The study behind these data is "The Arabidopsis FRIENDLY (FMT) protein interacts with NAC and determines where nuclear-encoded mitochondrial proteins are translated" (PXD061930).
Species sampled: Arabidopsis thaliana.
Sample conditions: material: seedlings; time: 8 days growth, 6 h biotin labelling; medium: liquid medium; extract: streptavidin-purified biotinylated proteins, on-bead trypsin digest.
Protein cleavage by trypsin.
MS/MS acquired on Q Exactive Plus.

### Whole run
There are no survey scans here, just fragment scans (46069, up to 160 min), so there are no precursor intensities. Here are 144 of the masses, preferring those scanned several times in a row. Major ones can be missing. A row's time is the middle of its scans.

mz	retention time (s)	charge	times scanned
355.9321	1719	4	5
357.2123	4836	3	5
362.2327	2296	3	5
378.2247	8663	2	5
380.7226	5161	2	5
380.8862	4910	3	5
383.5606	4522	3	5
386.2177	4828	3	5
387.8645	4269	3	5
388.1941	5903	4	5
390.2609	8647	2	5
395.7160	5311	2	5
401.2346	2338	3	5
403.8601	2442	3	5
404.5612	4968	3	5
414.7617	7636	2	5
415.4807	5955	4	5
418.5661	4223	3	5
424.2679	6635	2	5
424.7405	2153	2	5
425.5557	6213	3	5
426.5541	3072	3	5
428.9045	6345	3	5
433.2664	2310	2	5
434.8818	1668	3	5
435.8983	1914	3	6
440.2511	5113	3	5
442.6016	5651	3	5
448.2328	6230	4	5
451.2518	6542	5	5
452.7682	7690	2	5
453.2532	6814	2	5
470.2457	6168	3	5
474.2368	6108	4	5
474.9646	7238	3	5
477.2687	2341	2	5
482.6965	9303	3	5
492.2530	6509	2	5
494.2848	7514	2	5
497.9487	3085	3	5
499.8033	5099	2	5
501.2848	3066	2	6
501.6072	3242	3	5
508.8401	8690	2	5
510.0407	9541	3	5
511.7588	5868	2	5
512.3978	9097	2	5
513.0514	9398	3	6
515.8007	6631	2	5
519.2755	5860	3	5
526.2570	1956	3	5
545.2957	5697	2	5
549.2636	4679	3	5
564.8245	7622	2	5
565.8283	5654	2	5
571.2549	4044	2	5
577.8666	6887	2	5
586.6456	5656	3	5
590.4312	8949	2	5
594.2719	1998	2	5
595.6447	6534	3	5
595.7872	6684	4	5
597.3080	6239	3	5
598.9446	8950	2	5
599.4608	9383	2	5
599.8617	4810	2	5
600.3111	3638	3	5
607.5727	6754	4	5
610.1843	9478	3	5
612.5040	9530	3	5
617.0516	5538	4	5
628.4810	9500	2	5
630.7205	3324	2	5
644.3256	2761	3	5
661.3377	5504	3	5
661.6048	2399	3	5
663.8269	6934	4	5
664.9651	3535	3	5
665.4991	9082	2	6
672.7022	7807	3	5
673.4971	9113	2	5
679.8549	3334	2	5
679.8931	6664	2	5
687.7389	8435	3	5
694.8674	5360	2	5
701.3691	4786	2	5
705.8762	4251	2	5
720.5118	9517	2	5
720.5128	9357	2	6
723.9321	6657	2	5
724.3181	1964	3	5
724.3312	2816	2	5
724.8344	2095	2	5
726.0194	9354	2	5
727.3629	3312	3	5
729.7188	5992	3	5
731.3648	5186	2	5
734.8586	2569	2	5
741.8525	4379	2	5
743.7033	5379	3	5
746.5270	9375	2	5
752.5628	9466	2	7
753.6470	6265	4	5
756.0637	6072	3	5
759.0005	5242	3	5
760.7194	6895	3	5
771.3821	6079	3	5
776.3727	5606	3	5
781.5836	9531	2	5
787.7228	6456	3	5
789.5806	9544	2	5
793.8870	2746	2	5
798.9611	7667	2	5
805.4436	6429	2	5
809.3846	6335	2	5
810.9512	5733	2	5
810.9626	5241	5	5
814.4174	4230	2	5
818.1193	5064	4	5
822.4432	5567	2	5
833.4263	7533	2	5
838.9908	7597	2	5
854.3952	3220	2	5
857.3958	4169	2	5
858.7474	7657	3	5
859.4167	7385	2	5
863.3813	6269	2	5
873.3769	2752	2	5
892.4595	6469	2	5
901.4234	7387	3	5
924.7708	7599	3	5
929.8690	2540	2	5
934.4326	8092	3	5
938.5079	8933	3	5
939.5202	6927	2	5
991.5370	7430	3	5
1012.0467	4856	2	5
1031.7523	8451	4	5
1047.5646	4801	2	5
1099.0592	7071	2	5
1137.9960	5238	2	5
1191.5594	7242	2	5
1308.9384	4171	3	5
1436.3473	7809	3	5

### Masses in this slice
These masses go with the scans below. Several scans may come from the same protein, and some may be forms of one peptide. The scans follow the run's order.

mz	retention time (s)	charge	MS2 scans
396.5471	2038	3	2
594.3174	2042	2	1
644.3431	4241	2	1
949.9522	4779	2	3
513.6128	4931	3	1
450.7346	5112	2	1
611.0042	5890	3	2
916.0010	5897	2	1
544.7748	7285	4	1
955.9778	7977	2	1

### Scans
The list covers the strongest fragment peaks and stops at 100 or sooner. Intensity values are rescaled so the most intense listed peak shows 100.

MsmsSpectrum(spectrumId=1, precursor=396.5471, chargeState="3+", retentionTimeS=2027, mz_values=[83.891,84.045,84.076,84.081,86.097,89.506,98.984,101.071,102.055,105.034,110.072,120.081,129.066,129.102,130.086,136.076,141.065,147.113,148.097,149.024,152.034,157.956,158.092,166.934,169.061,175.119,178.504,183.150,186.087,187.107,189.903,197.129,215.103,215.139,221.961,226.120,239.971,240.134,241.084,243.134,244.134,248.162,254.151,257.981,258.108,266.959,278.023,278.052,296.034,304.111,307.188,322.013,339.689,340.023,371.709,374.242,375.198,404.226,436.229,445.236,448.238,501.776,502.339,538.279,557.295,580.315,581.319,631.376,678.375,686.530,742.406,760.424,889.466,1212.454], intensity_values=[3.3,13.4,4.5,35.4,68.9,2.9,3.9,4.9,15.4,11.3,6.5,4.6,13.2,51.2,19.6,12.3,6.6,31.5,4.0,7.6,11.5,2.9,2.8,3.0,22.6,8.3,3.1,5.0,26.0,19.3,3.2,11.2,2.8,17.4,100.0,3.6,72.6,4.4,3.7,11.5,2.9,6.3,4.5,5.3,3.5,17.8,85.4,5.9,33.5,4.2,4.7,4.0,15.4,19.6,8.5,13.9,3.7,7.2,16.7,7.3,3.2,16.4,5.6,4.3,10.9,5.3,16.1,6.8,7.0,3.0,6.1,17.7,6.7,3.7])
Peak identities:
- 84.045: Imm-E-H2O
- 84.081: Imm-K-NH3
- 86.097: Imm-L/I
- 101.071: Imm-Q
- 102.055: Imm-E
- 129.102: y1-H2O
- 130.086: y1-NH3
- 147.113: y1
- 158.092: a2
- 169.061: b2-NH3
- 186.087: b2
- 307.188: y6-H2O 2+
- 371.709: y7-H2O 2+
- 374.242: y4
- 436.229: y8-H2O 2+
- 445.236: y8 2+
- 501.776: y9 2+
- 502.339: y5
- 557.295: y10-NH3 2+
- 631.376: y6
- 742.406: y7-H2O
- 760.424: y7
- 889.466: y8
Top hit: GQLEEEKGGIK (99%)

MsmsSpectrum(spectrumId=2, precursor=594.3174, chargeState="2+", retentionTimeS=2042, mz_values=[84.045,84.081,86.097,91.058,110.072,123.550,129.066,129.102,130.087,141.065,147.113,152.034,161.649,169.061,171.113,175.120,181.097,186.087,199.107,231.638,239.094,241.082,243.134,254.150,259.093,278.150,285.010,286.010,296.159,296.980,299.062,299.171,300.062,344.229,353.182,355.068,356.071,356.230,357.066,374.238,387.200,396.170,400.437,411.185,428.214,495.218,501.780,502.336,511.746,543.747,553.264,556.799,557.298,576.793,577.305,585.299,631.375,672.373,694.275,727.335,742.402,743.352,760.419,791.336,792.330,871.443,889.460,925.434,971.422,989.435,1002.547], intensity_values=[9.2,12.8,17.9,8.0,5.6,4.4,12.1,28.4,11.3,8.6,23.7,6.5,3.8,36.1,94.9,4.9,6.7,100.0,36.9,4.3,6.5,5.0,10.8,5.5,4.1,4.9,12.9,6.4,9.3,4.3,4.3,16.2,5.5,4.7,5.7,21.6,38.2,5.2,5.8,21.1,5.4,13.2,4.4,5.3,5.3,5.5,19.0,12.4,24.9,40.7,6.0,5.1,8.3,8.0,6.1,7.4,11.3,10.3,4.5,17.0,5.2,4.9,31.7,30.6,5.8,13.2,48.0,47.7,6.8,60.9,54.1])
Same neutral mass as scan 1, in a different charge state and at about the same time. Shared peaks include that scan's b2, y1, y4, y5, y6, y7, y8 and y9 2+.
Peak identities:
- 84.045: Imm-E-H2O
- 84.081: Imm-K-NH3
- 86.097: Imm-L/I
- 129.102: y1-H2O
- 130.087: y1-NH3
- 147.113: y1
- 169.061: b2-NH3
- 186.087: b2
- 299.171: b3
- 356.230: y4-H2O
- 374.238: y4
- 411.185: b4-NH3
- 428.214: b4
- 501.780: y9 2+
- 502.336: y5
- 556.799: y10-H2O 2+
- 557.298: y10-NH3 2+
- 631.375: y6
- 742.402: y7-H2O
- 760.419: y7
- 889.460: y8
- 1002.547: y9
Top hit: GQLEEEKGGIK (99%)

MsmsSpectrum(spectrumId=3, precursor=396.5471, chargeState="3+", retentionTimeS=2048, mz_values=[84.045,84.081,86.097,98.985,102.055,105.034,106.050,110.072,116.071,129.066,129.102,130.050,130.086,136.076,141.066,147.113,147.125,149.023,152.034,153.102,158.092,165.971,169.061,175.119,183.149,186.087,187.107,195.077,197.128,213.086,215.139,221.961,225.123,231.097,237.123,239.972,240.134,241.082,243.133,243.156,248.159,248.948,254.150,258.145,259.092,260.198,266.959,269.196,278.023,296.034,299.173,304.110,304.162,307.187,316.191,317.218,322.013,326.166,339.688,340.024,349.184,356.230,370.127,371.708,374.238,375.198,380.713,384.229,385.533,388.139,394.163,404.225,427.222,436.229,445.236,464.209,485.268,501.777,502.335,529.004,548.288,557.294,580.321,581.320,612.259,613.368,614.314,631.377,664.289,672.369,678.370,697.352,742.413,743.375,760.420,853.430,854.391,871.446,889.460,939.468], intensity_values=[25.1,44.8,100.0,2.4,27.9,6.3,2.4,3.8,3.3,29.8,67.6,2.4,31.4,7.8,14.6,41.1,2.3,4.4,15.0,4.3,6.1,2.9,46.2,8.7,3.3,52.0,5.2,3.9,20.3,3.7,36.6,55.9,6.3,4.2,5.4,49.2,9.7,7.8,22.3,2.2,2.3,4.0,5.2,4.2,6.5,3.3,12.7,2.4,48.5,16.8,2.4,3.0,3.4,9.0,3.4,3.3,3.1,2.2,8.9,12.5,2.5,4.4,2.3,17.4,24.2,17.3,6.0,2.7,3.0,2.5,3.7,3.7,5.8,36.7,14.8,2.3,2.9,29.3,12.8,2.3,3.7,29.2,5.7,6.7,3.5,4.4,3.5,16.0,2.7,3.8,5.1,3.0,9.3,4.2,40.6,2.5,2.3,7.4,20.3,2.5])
Same precursor as scan 1 and at about the same time. The peaks in common include that scan's y1, y4, y5, y6, y7, y8, y8 2+ and y9 2+.
Peak identities:
- 84.045: Imm-E-H2O
- 84.081: Imm-K-NH3
- 86.097: Imm-L/I
- 102.055: Imm-E
- 129.102: y1-H2O
- 130.086: y1-NH3
- 147.113: y1
- 158.092: a2
- 169.061: b2-NH3
- 186.087: b2
- 215.139: LE-CO internal
- 225.123: LE-H2O internal
- 231.097: EE-CO internal
- 240.134: EK-H2O internal
- 241.082: EE-H2O internal
- 243.133: LE internal
- 243.156: y5-NH3 2+
- 258.145: EK internal
- 259.092: EE internal
- 260.198: y2
- 299.173: b3
- 307.187: y6-H2O 2+
- 316.191: y6 2+
- 317.218: y3
- 356.230: y4-H2O
- 371.708: y7-H2O 2+
- 374.238: y4
- 380.713: y7 2+
- 436.229: y8-H2O 2+
- 445.236: y8 2+
- 501.777: y9 2+
- 502.335: y5
- 557.294: y10-NH3 2+
- 613.368: y6-H2O
- 631.377: y6
- 742.413: y7-H2O
- 760.420: y7
- 854.391: b8-NH3
- 871.446: y8-H2O
- 889.460: y8
Top hit: GQLEEEKGGIK (99%)

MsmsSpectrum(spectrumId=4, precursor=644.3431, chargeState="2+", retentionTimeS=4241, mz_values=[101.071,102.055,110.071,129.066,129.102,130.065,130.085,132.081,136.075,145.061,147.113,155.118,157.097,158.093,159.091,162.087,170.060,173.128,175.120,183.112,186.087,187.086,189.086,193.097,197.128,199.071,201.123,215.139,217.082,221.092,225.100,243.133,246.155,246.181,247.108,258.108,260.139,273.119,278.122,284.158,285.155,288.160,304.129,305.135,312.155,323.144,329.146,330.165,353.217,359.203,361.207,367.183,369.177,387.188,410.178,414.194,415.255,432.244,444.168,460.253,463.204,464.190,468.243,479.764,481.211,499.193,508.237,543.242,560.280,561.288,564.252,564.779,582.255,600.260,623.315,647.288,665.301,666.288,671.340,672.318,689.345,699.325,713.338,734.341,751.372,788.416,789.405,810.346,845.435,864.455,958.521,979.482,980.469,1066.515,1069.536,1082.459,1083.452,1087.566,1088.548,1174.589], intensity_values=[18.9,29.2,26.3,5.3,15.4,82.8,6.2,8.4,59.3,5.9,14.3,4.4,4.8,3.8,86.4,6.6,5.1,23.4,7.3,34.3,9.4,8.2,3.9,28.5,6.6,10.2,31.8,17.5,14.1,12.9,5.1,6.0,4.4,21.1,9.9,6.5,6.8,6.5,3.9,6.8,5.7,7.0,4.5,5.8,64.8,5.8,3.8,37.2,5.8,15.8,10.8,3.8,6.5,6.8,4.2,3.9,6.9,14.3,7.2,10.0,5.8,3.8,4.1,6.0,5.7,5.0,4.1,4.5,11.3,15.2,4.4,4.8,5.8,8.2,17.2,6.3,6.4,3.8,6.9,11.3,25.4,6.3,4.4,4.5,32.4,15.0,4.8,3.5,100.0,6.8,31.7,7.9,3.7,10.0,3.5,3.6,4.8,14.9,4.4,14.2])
Peak identities:
- 101.071: Imm-Q
- 102.055: Imm-E
- 129.102: y1-H2O
- 130.085: y1-NH3
- 147.113: y1
- 173.128: a2
- 183.112: b2-H2O
- 201.123: b2
- 246.181: y2
- 285.155: GVQ internal
- 312.155: b3-H2O
- 329.146: QEA internal
- 330.165: b3
- 361.207: y3
- 387.188: SEIG internal
- 432.244: y4
- 479.764: y9 2+
- 561.288: y5
- 671.340: y6-H2O
- 672.318: y6-NH3
- 689.345: y6
- 788.416: y7
- 845.435: y8
- 958.521: y9
- 1087.566: y10
- 1174.589: y11
Top hit: LSEIGVQEADVK (99%)

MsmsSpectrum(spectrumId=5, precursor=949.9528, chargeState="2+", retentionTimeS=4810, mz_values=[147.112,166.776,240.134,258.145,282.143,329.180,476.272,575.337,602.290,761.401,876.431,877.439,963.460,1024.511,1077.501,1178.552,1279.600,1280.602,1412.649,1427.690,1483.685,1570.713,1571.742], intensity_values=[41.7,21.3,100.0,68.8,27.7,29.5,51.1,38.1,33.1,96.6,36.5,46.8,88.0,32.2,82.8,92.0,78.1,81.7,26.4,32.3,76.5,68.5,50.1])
Peak identities:
- 147.112: y1
- 240.134: b3-H2O
- 258.145: b3
- 329.180: b4
- 476.272: y4
- 575.337: y5
- 761.401: y7
- 876.431: y8
- 963.460: y9
- 1077.501: y10
- 1178.552: y11
- 1412.649: y13
- 1570.713: y15
Top hit: GTVATGFSTNSDGEVTEVK (99%)

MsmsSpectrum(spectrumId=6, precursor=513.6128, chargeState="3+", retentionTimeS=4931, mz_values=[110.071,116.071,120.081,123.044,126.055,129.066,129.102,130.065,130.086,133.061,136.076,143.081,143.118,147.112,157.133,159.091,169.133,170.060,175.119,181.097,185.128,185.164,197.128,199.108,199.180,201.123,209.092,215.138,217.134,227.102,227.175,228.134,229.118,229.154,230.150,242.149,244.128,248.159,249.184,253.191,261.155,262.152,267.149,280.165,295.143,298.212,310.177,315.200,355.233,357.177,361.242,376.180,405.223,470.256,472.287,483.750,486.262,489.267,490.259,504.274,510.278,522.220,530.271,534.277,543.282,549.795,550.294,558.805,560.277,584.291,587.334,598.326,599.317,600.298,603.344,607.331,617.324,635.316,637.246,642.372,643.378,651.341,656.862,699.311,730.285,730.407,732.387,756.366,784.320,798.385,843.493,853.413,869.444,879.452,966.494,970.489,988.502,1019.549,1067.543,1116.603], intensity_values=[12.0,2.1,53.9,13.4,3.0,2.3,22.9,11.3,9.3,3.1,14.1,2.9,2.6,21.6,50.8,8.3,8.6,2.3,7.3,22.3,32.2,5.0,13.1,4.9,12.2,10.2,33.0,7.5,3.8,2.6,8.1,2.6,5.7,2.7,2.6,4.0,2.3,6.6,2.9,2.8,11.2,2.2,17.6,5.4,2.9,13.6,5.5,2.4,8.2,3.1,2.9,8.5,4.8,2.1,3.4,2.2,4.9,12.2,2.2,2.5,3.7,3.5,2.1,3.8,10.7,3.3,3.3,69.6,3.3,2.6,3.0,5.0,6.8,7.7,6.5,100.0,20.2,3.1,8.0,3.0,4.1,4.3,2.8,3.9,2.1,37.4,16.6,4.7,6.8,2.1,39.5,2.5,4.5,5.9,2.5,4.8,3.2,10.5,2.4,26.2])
Peak identities:
- 116.071: y2-NH3 2+
- 120.081: Imm-F
- 129.102: y1-H2O
- 130.086: y1-NH3
- 147.112: y1
- 199.108: a2
- 209.092: b2-H2O
- 227.102: b2
- 230.150: y2-H2O
- 248.159: y2
- 361.242: y3
- 405.223: y10 3+
- 510.278: y8 2+
- 530.271: PFER internal
- 549.795: y9-H2O 2+
- 550.294: y9-NH3 2+
- 558.805: y9 2+
- 587.334: y5
- 598.326: y10-H2O 2+
- 607.331: y10 2+
- 656.862: y11 2+
- 756.366: PFERPE internal
- 1019.549: y8
- 1116.603: y9
Top hit: EPVPPFERPELTK (99%)
Looks chimeric with: AIILQIDNK (2+), giving b2 185.128, y2 261.155, b3 298.212, y3 376.180, y4 489.267, y5 617.324, y6 730.407, y7 843.493

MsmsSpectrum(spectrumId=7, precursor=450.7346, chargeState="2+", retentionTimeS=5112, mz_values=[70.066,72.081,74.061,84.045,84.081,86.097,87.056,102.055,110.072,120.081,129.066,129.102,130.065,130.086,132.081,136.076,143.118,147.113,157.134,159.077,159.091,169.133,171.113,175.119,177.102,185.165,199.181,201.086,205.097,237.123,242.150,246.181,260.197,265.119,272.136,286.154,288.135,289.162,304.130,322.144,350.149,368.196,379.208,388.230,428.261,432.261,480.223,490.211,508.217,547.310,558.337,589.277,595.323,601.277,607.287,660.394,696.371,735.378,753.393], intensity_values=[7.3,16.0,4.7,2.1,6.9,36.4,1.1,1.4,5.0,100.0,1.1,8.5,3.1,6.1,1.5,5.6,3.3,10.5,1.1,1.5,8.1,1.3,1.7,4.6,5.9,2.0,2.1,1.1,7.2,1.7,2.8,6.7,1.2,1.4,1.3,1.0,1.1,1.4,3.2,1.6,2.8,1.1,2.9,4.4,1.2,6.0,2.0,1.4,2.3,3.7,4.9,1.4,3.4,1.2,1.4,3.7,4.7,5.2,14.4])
Peak identities:
- 72.081: Imm-V
- 74.061: Imm-T
- 84.081: Imm-K-NH3
- 120.081: Imm-F
- 129.102: y1-H2O
- 130.086: y1-NH3
- 136.076: Imm-Y
- 147.113: y1
- 159.077: GT internal
- 159.091: Imm-W
- 177.102: a2
- 205.097: b2
- 237.123: TY-CO internal
- 246.181: y2
- 265.119: TY internal
- 286.154: WV internal
- 288.135: b3-H2O
- 350.149: YW internal
- 368.196: y6-H2O 2+
- 432.261: y3
- 508.217: GTYW internal
- 595.323: y4
- 696.371: y5
- 735.378: y6-H2O
- 753.393: y6
Top hit: FGTYWVK (99%)

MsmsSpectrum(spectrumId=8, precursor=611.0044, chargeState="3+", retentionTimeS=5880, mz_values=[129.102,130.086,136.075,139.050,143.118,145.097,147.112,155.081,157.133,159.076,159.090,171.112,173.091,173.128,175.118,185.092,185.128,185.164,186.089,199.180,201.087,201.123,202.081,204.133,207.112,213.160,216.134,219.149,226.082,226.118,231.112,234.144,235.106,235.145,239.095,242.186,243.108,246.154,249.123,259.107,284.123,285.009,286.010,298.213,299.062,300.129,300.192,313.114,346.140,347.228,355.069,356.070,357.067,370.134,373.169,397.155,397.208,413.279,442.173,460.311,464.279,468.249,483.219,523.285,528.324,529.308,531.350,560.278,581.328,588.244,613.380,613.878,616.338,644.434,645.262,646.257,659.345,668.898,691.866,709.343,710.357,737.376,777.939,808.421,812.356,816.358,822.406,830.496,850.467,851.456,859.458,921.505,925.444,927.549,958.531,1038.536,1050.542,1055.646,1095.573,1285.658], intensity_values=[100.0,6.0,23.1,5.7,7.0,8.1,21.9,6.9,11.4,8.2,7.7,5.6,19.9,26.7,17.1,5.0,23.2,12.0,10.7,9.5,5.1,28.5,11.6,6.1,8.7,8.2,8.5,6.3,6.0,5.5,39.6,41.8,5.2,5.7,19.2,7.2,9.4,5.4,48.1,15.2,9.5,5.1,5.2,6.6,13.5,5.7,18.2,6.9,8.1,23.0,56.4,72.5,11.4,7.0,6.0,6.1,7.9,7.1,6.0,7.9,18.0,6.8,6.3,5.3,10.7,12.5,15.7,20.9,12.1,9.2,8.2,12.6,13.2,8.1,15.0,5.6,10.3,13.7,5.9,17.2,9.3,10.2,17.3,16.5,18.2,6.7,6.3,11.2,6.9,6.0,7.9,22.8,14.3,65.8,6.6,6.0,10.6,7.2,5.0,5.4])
Peak identities:
- 129.102: y1-H2O
- 130.086: y1-NH3
- 147.112: y1
- 216.134: y2-H2O
- 234.144: y2
- 249.123: a2
- 259.107: b2-H2O
- 284.123: PGE internal
- 298.213: LAI internal
- 300.129: NQG internal
- 346.140: b3-H2O
- 347.228: y3
- 397.208: PGEL internal
- 460.311: y4
- 464.279: y9 2+
- 528.324: y10 2+
- 531.350: y5
- 581.328: PGELAI internal
- 588.244: b5-H2O
- 613.380: y12 2+
- 644.434: y6
- 645.262: b6-H2O
- 668.898: y13-NH3 2+
- 777.939: y15 2+
- 830.496: y8
- 927.549: y9
- 1055.646: y10
Top hit: EFSNQGLKPGELAIISK (99%)

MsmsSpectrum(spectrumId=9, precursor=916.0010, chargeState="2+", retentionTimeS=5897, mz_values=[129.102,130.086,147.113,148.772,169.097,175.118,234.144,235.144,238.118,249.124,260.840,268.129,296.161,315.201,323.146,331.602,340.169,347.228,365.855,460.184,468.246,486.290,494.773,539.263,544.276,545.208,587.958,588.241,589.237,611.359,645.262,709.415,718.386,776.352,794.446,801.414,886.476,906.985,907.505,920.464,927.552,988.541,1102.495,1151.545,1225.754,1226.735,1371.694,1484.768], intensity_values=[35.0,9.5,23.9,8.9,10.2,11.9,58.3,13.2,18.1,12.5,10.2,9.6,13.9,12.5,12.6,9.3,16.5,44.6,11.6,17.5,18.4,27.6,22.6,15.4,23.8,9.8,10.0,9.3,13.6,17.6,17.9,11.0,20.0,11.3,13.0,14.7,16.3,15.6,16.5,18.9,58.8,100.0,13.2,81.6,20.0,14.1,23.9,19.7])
Same neutral mass as scan 8, in a different charge state and at about the same time. The peaks in common include scan 8's y1, y2, y3 and y9.
Peak identities:
- 129.102: y1-H2O
- 130.086: y1-NH3
- 147.113: y1
- 234.144: y2
- 249.124: a2
- 347.228: y3
- 460.184: b4-H2O
- 468.246: PGELA internal
- 588.241: b5-H2O
- 645.262: b6-H2O
- 776.352: b7
- 906.985: precursor-H2O 2+
- 927.552: y9
- 1225.754: y12
- 1371.694: b13
- 1484.768: b14
Top hit: EFSNQGLKPGELAIISK (90%)

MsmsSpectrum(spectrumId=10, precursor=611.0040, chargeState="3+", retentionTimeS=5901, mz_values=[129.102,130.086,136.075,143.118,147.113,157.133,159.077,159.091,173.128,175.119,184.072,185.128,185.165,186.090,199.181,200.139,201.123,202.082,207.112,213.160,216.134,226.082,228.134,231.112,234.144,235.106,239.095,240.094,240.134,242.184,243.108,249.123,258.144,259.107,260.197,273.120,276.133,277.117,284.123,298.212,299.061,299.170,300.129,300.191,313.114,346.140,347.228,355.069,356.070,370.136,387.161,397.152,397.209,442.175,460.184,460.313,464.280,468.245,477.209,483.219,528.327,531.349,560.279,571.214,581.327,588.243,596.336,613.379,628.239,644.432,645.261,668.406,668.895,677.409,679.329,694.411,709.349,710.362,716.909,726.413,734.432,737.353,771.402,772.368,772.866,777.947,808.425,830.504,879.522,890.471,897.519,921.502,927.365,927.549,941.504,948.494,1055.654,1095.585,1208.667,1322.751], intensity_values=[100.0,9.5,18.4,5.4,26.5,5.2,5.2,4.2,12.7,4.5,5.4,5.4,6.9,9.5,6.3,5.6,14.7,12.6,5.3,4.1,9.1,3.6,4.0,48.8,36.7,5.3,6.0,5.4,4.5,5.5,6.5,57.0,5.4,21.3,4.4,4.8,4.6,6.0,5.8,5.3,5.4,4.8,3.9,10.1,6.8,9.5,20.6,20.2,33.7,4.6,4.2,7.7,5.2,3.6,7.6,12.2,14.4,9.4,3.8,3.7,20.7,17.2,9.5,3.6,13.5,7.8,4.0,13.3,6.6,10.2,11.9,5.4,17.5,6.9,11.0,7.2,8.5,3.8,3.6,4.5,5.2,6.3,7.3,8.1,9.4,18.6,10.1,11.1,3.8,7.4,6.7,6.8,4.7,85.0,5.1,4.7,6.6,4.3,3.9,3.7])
Same precursor as scan 8 and at about the same time. Shared peaks include that scan's y6, y8, y9, y9 2+, y10, y10 2+, y12 2+ and y15 2+.
Peak identities:
- 129.102: y1-H2O
- 130.086: y1-NH3
- 147.113: y1
- 157.133: LA-CO internal
- 173.128: IS-CO internal
- 184.072: SN-H2O internal
- 185.128: LA internal
- 201.123: IS internal
- 202.082: SN internal
- 207.112: FS-CO internal
- 216.134: y2-H2O
- 234.144: y2
- 235.106: FS internal
- 242.184: LK internal
- 243.108: NQ internal
- 249.123: a2
- 259.107: b2-H2O
- 277.117: b2
- 284.123: PGE internal
- 298.212: LAI internal
- 299.170: QGL internal
- 300.129: NQG internal
- 346.140: b3-H2O
- 347.228: y3
- 387.161: SNQG internal
- 397.209: PGEL internal
- 460.184: b4-H2O
- 460.313: y4
- 464.280: y9 2+
- 468.245: PGELA internal
- 477.209: FSNQ internal
- 528.327: y10 2+
- 531.349: y5
- 581.327: PGELAI internal
- 588.243: b5-H2O
- 613.379: y12 2+
- 644.432: y6
- 645.261: b6-H2O
- 668.406: y13-H2O 2+
- 668.895: y13-NH3 2+
- 677.409: y13 2+
- 734.432: y14 2+
- 777.947: y15 2+
- 830.504: y8
- 927.549: y9
- 1055.654: y10
Top hit: EFSNQGLKPGELAIISK (99%)

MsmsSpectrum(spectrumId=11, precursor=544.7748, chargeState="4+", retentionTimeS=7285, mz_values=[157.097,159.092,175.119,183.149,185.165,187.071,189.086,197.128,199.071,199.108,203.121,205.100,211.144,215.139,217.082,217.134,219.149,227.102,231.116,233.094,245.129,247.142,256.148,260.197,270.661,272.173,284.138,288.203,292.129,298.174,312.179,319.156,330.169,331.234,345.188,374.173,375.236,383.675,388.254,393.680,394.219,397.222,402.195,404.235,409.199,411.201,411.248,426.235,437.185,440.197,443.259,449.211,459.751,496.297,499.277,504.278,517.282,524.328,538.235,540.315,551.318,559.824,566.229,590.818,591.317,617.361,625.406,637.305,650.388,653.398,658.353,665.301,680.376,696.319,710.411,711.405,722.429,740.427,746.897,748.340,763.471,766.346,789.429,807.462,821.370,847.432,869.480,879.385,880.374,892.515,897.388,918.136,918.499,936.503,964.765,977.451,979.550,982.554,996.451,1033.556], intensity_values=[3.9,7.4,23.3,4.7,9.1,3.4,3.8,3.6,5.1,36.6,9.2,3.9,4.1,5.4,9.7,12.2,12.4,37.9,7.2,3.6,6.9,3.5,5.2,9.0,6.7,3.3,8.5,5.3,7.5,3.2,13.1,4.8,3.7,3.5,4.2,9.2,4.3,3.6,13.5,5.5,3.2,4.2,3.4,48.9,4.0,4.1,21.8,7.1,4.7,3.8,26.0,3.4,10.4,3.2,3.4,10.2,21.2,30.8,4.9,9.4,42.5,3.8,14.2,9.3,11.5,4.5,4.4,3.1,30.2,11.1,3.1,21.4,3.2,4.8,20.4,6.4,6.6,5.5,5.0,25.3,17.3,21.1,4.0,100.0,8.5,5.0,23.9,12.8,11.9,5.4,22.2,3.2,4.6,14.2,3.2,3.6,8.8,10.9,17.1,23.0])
Peak identities:
- 159.092: Imm-W
- 175.119: y1
- 199.108: PE-CO internal
- 203.121: MV-CO internal
- 205.100: TM-CO internal
- 217.134: FP-CO internal
- 219.149: VF-CO internal
- 227.102: PE internal
- 231.116: MV internal
- 233.094: TM internal
- 245.129: FP internal
- 247.142: VF internal
- 284.138: PW internal
- 312.179: y2
- 345.188: y8 3+
- 374.173: FPE internal
- 383.675: b7 2+
- 394.219: y9 3+
- 397.222: PWL internal
- 404.235: y6 2+
- 411.248: y3
- 437.185: b4
- 440.197: b8-H2O 2+
- 459.751: y7-H2O 2+
- 517.282: y8 2+
- 524.328: y4
- 538.235: a5
- 566.229: b5
- 590.818: y9 2+
- 591.317: y9 2+ 13C
- 637.305: a6
- 665.301: b6
- 710.411: y5
- 748.340: b7-H2O
- 766.346: b7
- 807.462: y6
- 879.385: b8-H2O
- 880.374: b8-NH3
- 897.388: b8
- 918.499: y7-H2O
- 936.503: y7
- 996.451: b9
- 1033.556: y8
Top hit: ANNHEVTMVFPEPWLVHR (99%)

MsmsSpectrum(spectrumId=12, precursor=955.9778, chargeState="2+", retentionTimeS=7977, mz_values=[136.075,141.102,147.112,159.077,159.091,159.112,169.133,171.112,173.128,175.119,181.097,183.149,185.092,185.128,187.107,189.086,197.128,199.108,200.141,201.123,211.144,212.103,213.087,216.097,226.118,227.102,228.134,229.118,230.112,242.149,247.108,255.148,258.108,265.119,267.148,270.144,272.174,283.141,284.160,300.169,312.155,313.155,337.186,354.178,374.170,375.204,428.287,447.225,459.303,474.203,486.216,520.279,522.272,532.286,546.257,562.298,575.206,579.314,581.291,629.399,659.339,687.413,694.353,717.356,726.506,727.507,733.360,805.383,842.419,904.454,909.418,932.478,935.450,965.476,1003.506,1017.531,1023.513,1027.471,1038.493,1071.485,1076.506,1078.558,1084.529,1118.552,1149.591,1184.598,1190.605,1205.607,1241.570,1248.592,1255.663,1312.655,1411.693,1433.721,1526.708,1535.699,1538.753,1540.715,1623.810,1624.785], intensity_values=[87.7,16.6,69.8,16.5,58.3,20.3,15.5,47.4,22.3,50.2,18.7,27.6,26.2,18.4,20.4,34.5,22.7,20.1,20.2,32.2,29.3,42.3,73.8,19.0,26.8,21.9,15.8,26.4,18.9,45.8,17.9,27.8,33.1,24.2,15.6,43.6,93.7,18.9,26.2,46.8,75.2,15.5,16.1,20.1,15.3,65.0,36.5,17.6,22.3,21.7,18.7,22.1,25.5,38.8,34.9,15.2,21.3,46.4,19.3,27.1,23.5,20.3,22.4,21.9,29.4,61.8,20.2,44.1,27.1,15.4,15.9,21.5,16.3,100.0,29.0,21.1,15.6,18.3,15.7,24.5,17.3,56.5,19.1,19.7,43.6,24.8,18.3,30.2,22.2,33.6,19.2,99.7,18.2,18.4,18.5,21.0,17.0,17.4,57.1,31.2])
Peak identities:
- 136.075: Imm-Y
- 147.112: y1
- 189.086: b2
- 242.149: ALG internal
- 270.144: b3-H2O
- 284.160: SVP internal
- 312.155: VPD internal
- 375.204: y3
- 522.272: y4
- 546.257: PDVYA internal
- 581.291: b6-H2O
- 659.339: PDVYAL internal
- 694.353: y6
- 965.476: y9
- 1003.506: b10
- 1078.558: y10
- 1149.591: y11
- 1312.655: y12
- 1623.810: y15
Top hit: TSVPDVYALGDVATFPMK (99%)

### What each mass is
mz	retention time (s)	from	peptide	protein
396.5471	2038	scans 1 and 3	GQLEEEKGGIK	MDAR3
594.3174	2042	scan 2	GQLEEEKGGIK	MDAR3
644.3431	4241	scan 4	LSEIGVQEADVK	MDAR3
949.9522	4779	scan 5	GTVATGFSTNSDGEVTEVK	MDAR3
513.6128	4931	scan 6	EPVPPFERPELTK	MDAR3
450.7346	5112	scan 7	FGTYWVK	MDAR3
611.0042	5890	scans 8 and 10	EFSNQGLKPGELAIISK	MDAR3
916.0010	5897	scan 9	EFSNQGLKPGELAIISK	MDAR3
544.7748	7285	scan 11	ANNHEVTMVFPEPWLVHR	MDAR3
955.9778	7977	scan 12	TSVPDVYALGDVATFPMK	MDAR3

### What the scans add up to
- Scans 1, 2, 3, 4, 5, 6, 7, 8, 9, 10, 11 and 12: 8 peptides of Monodehydroascorbate reductase 3 (MDAR3, Q9SR59). These scans cover residues 24-53, 130-141, 186-203, 227-245, 272-282, 289-306 and 383-389 of its 441 residues.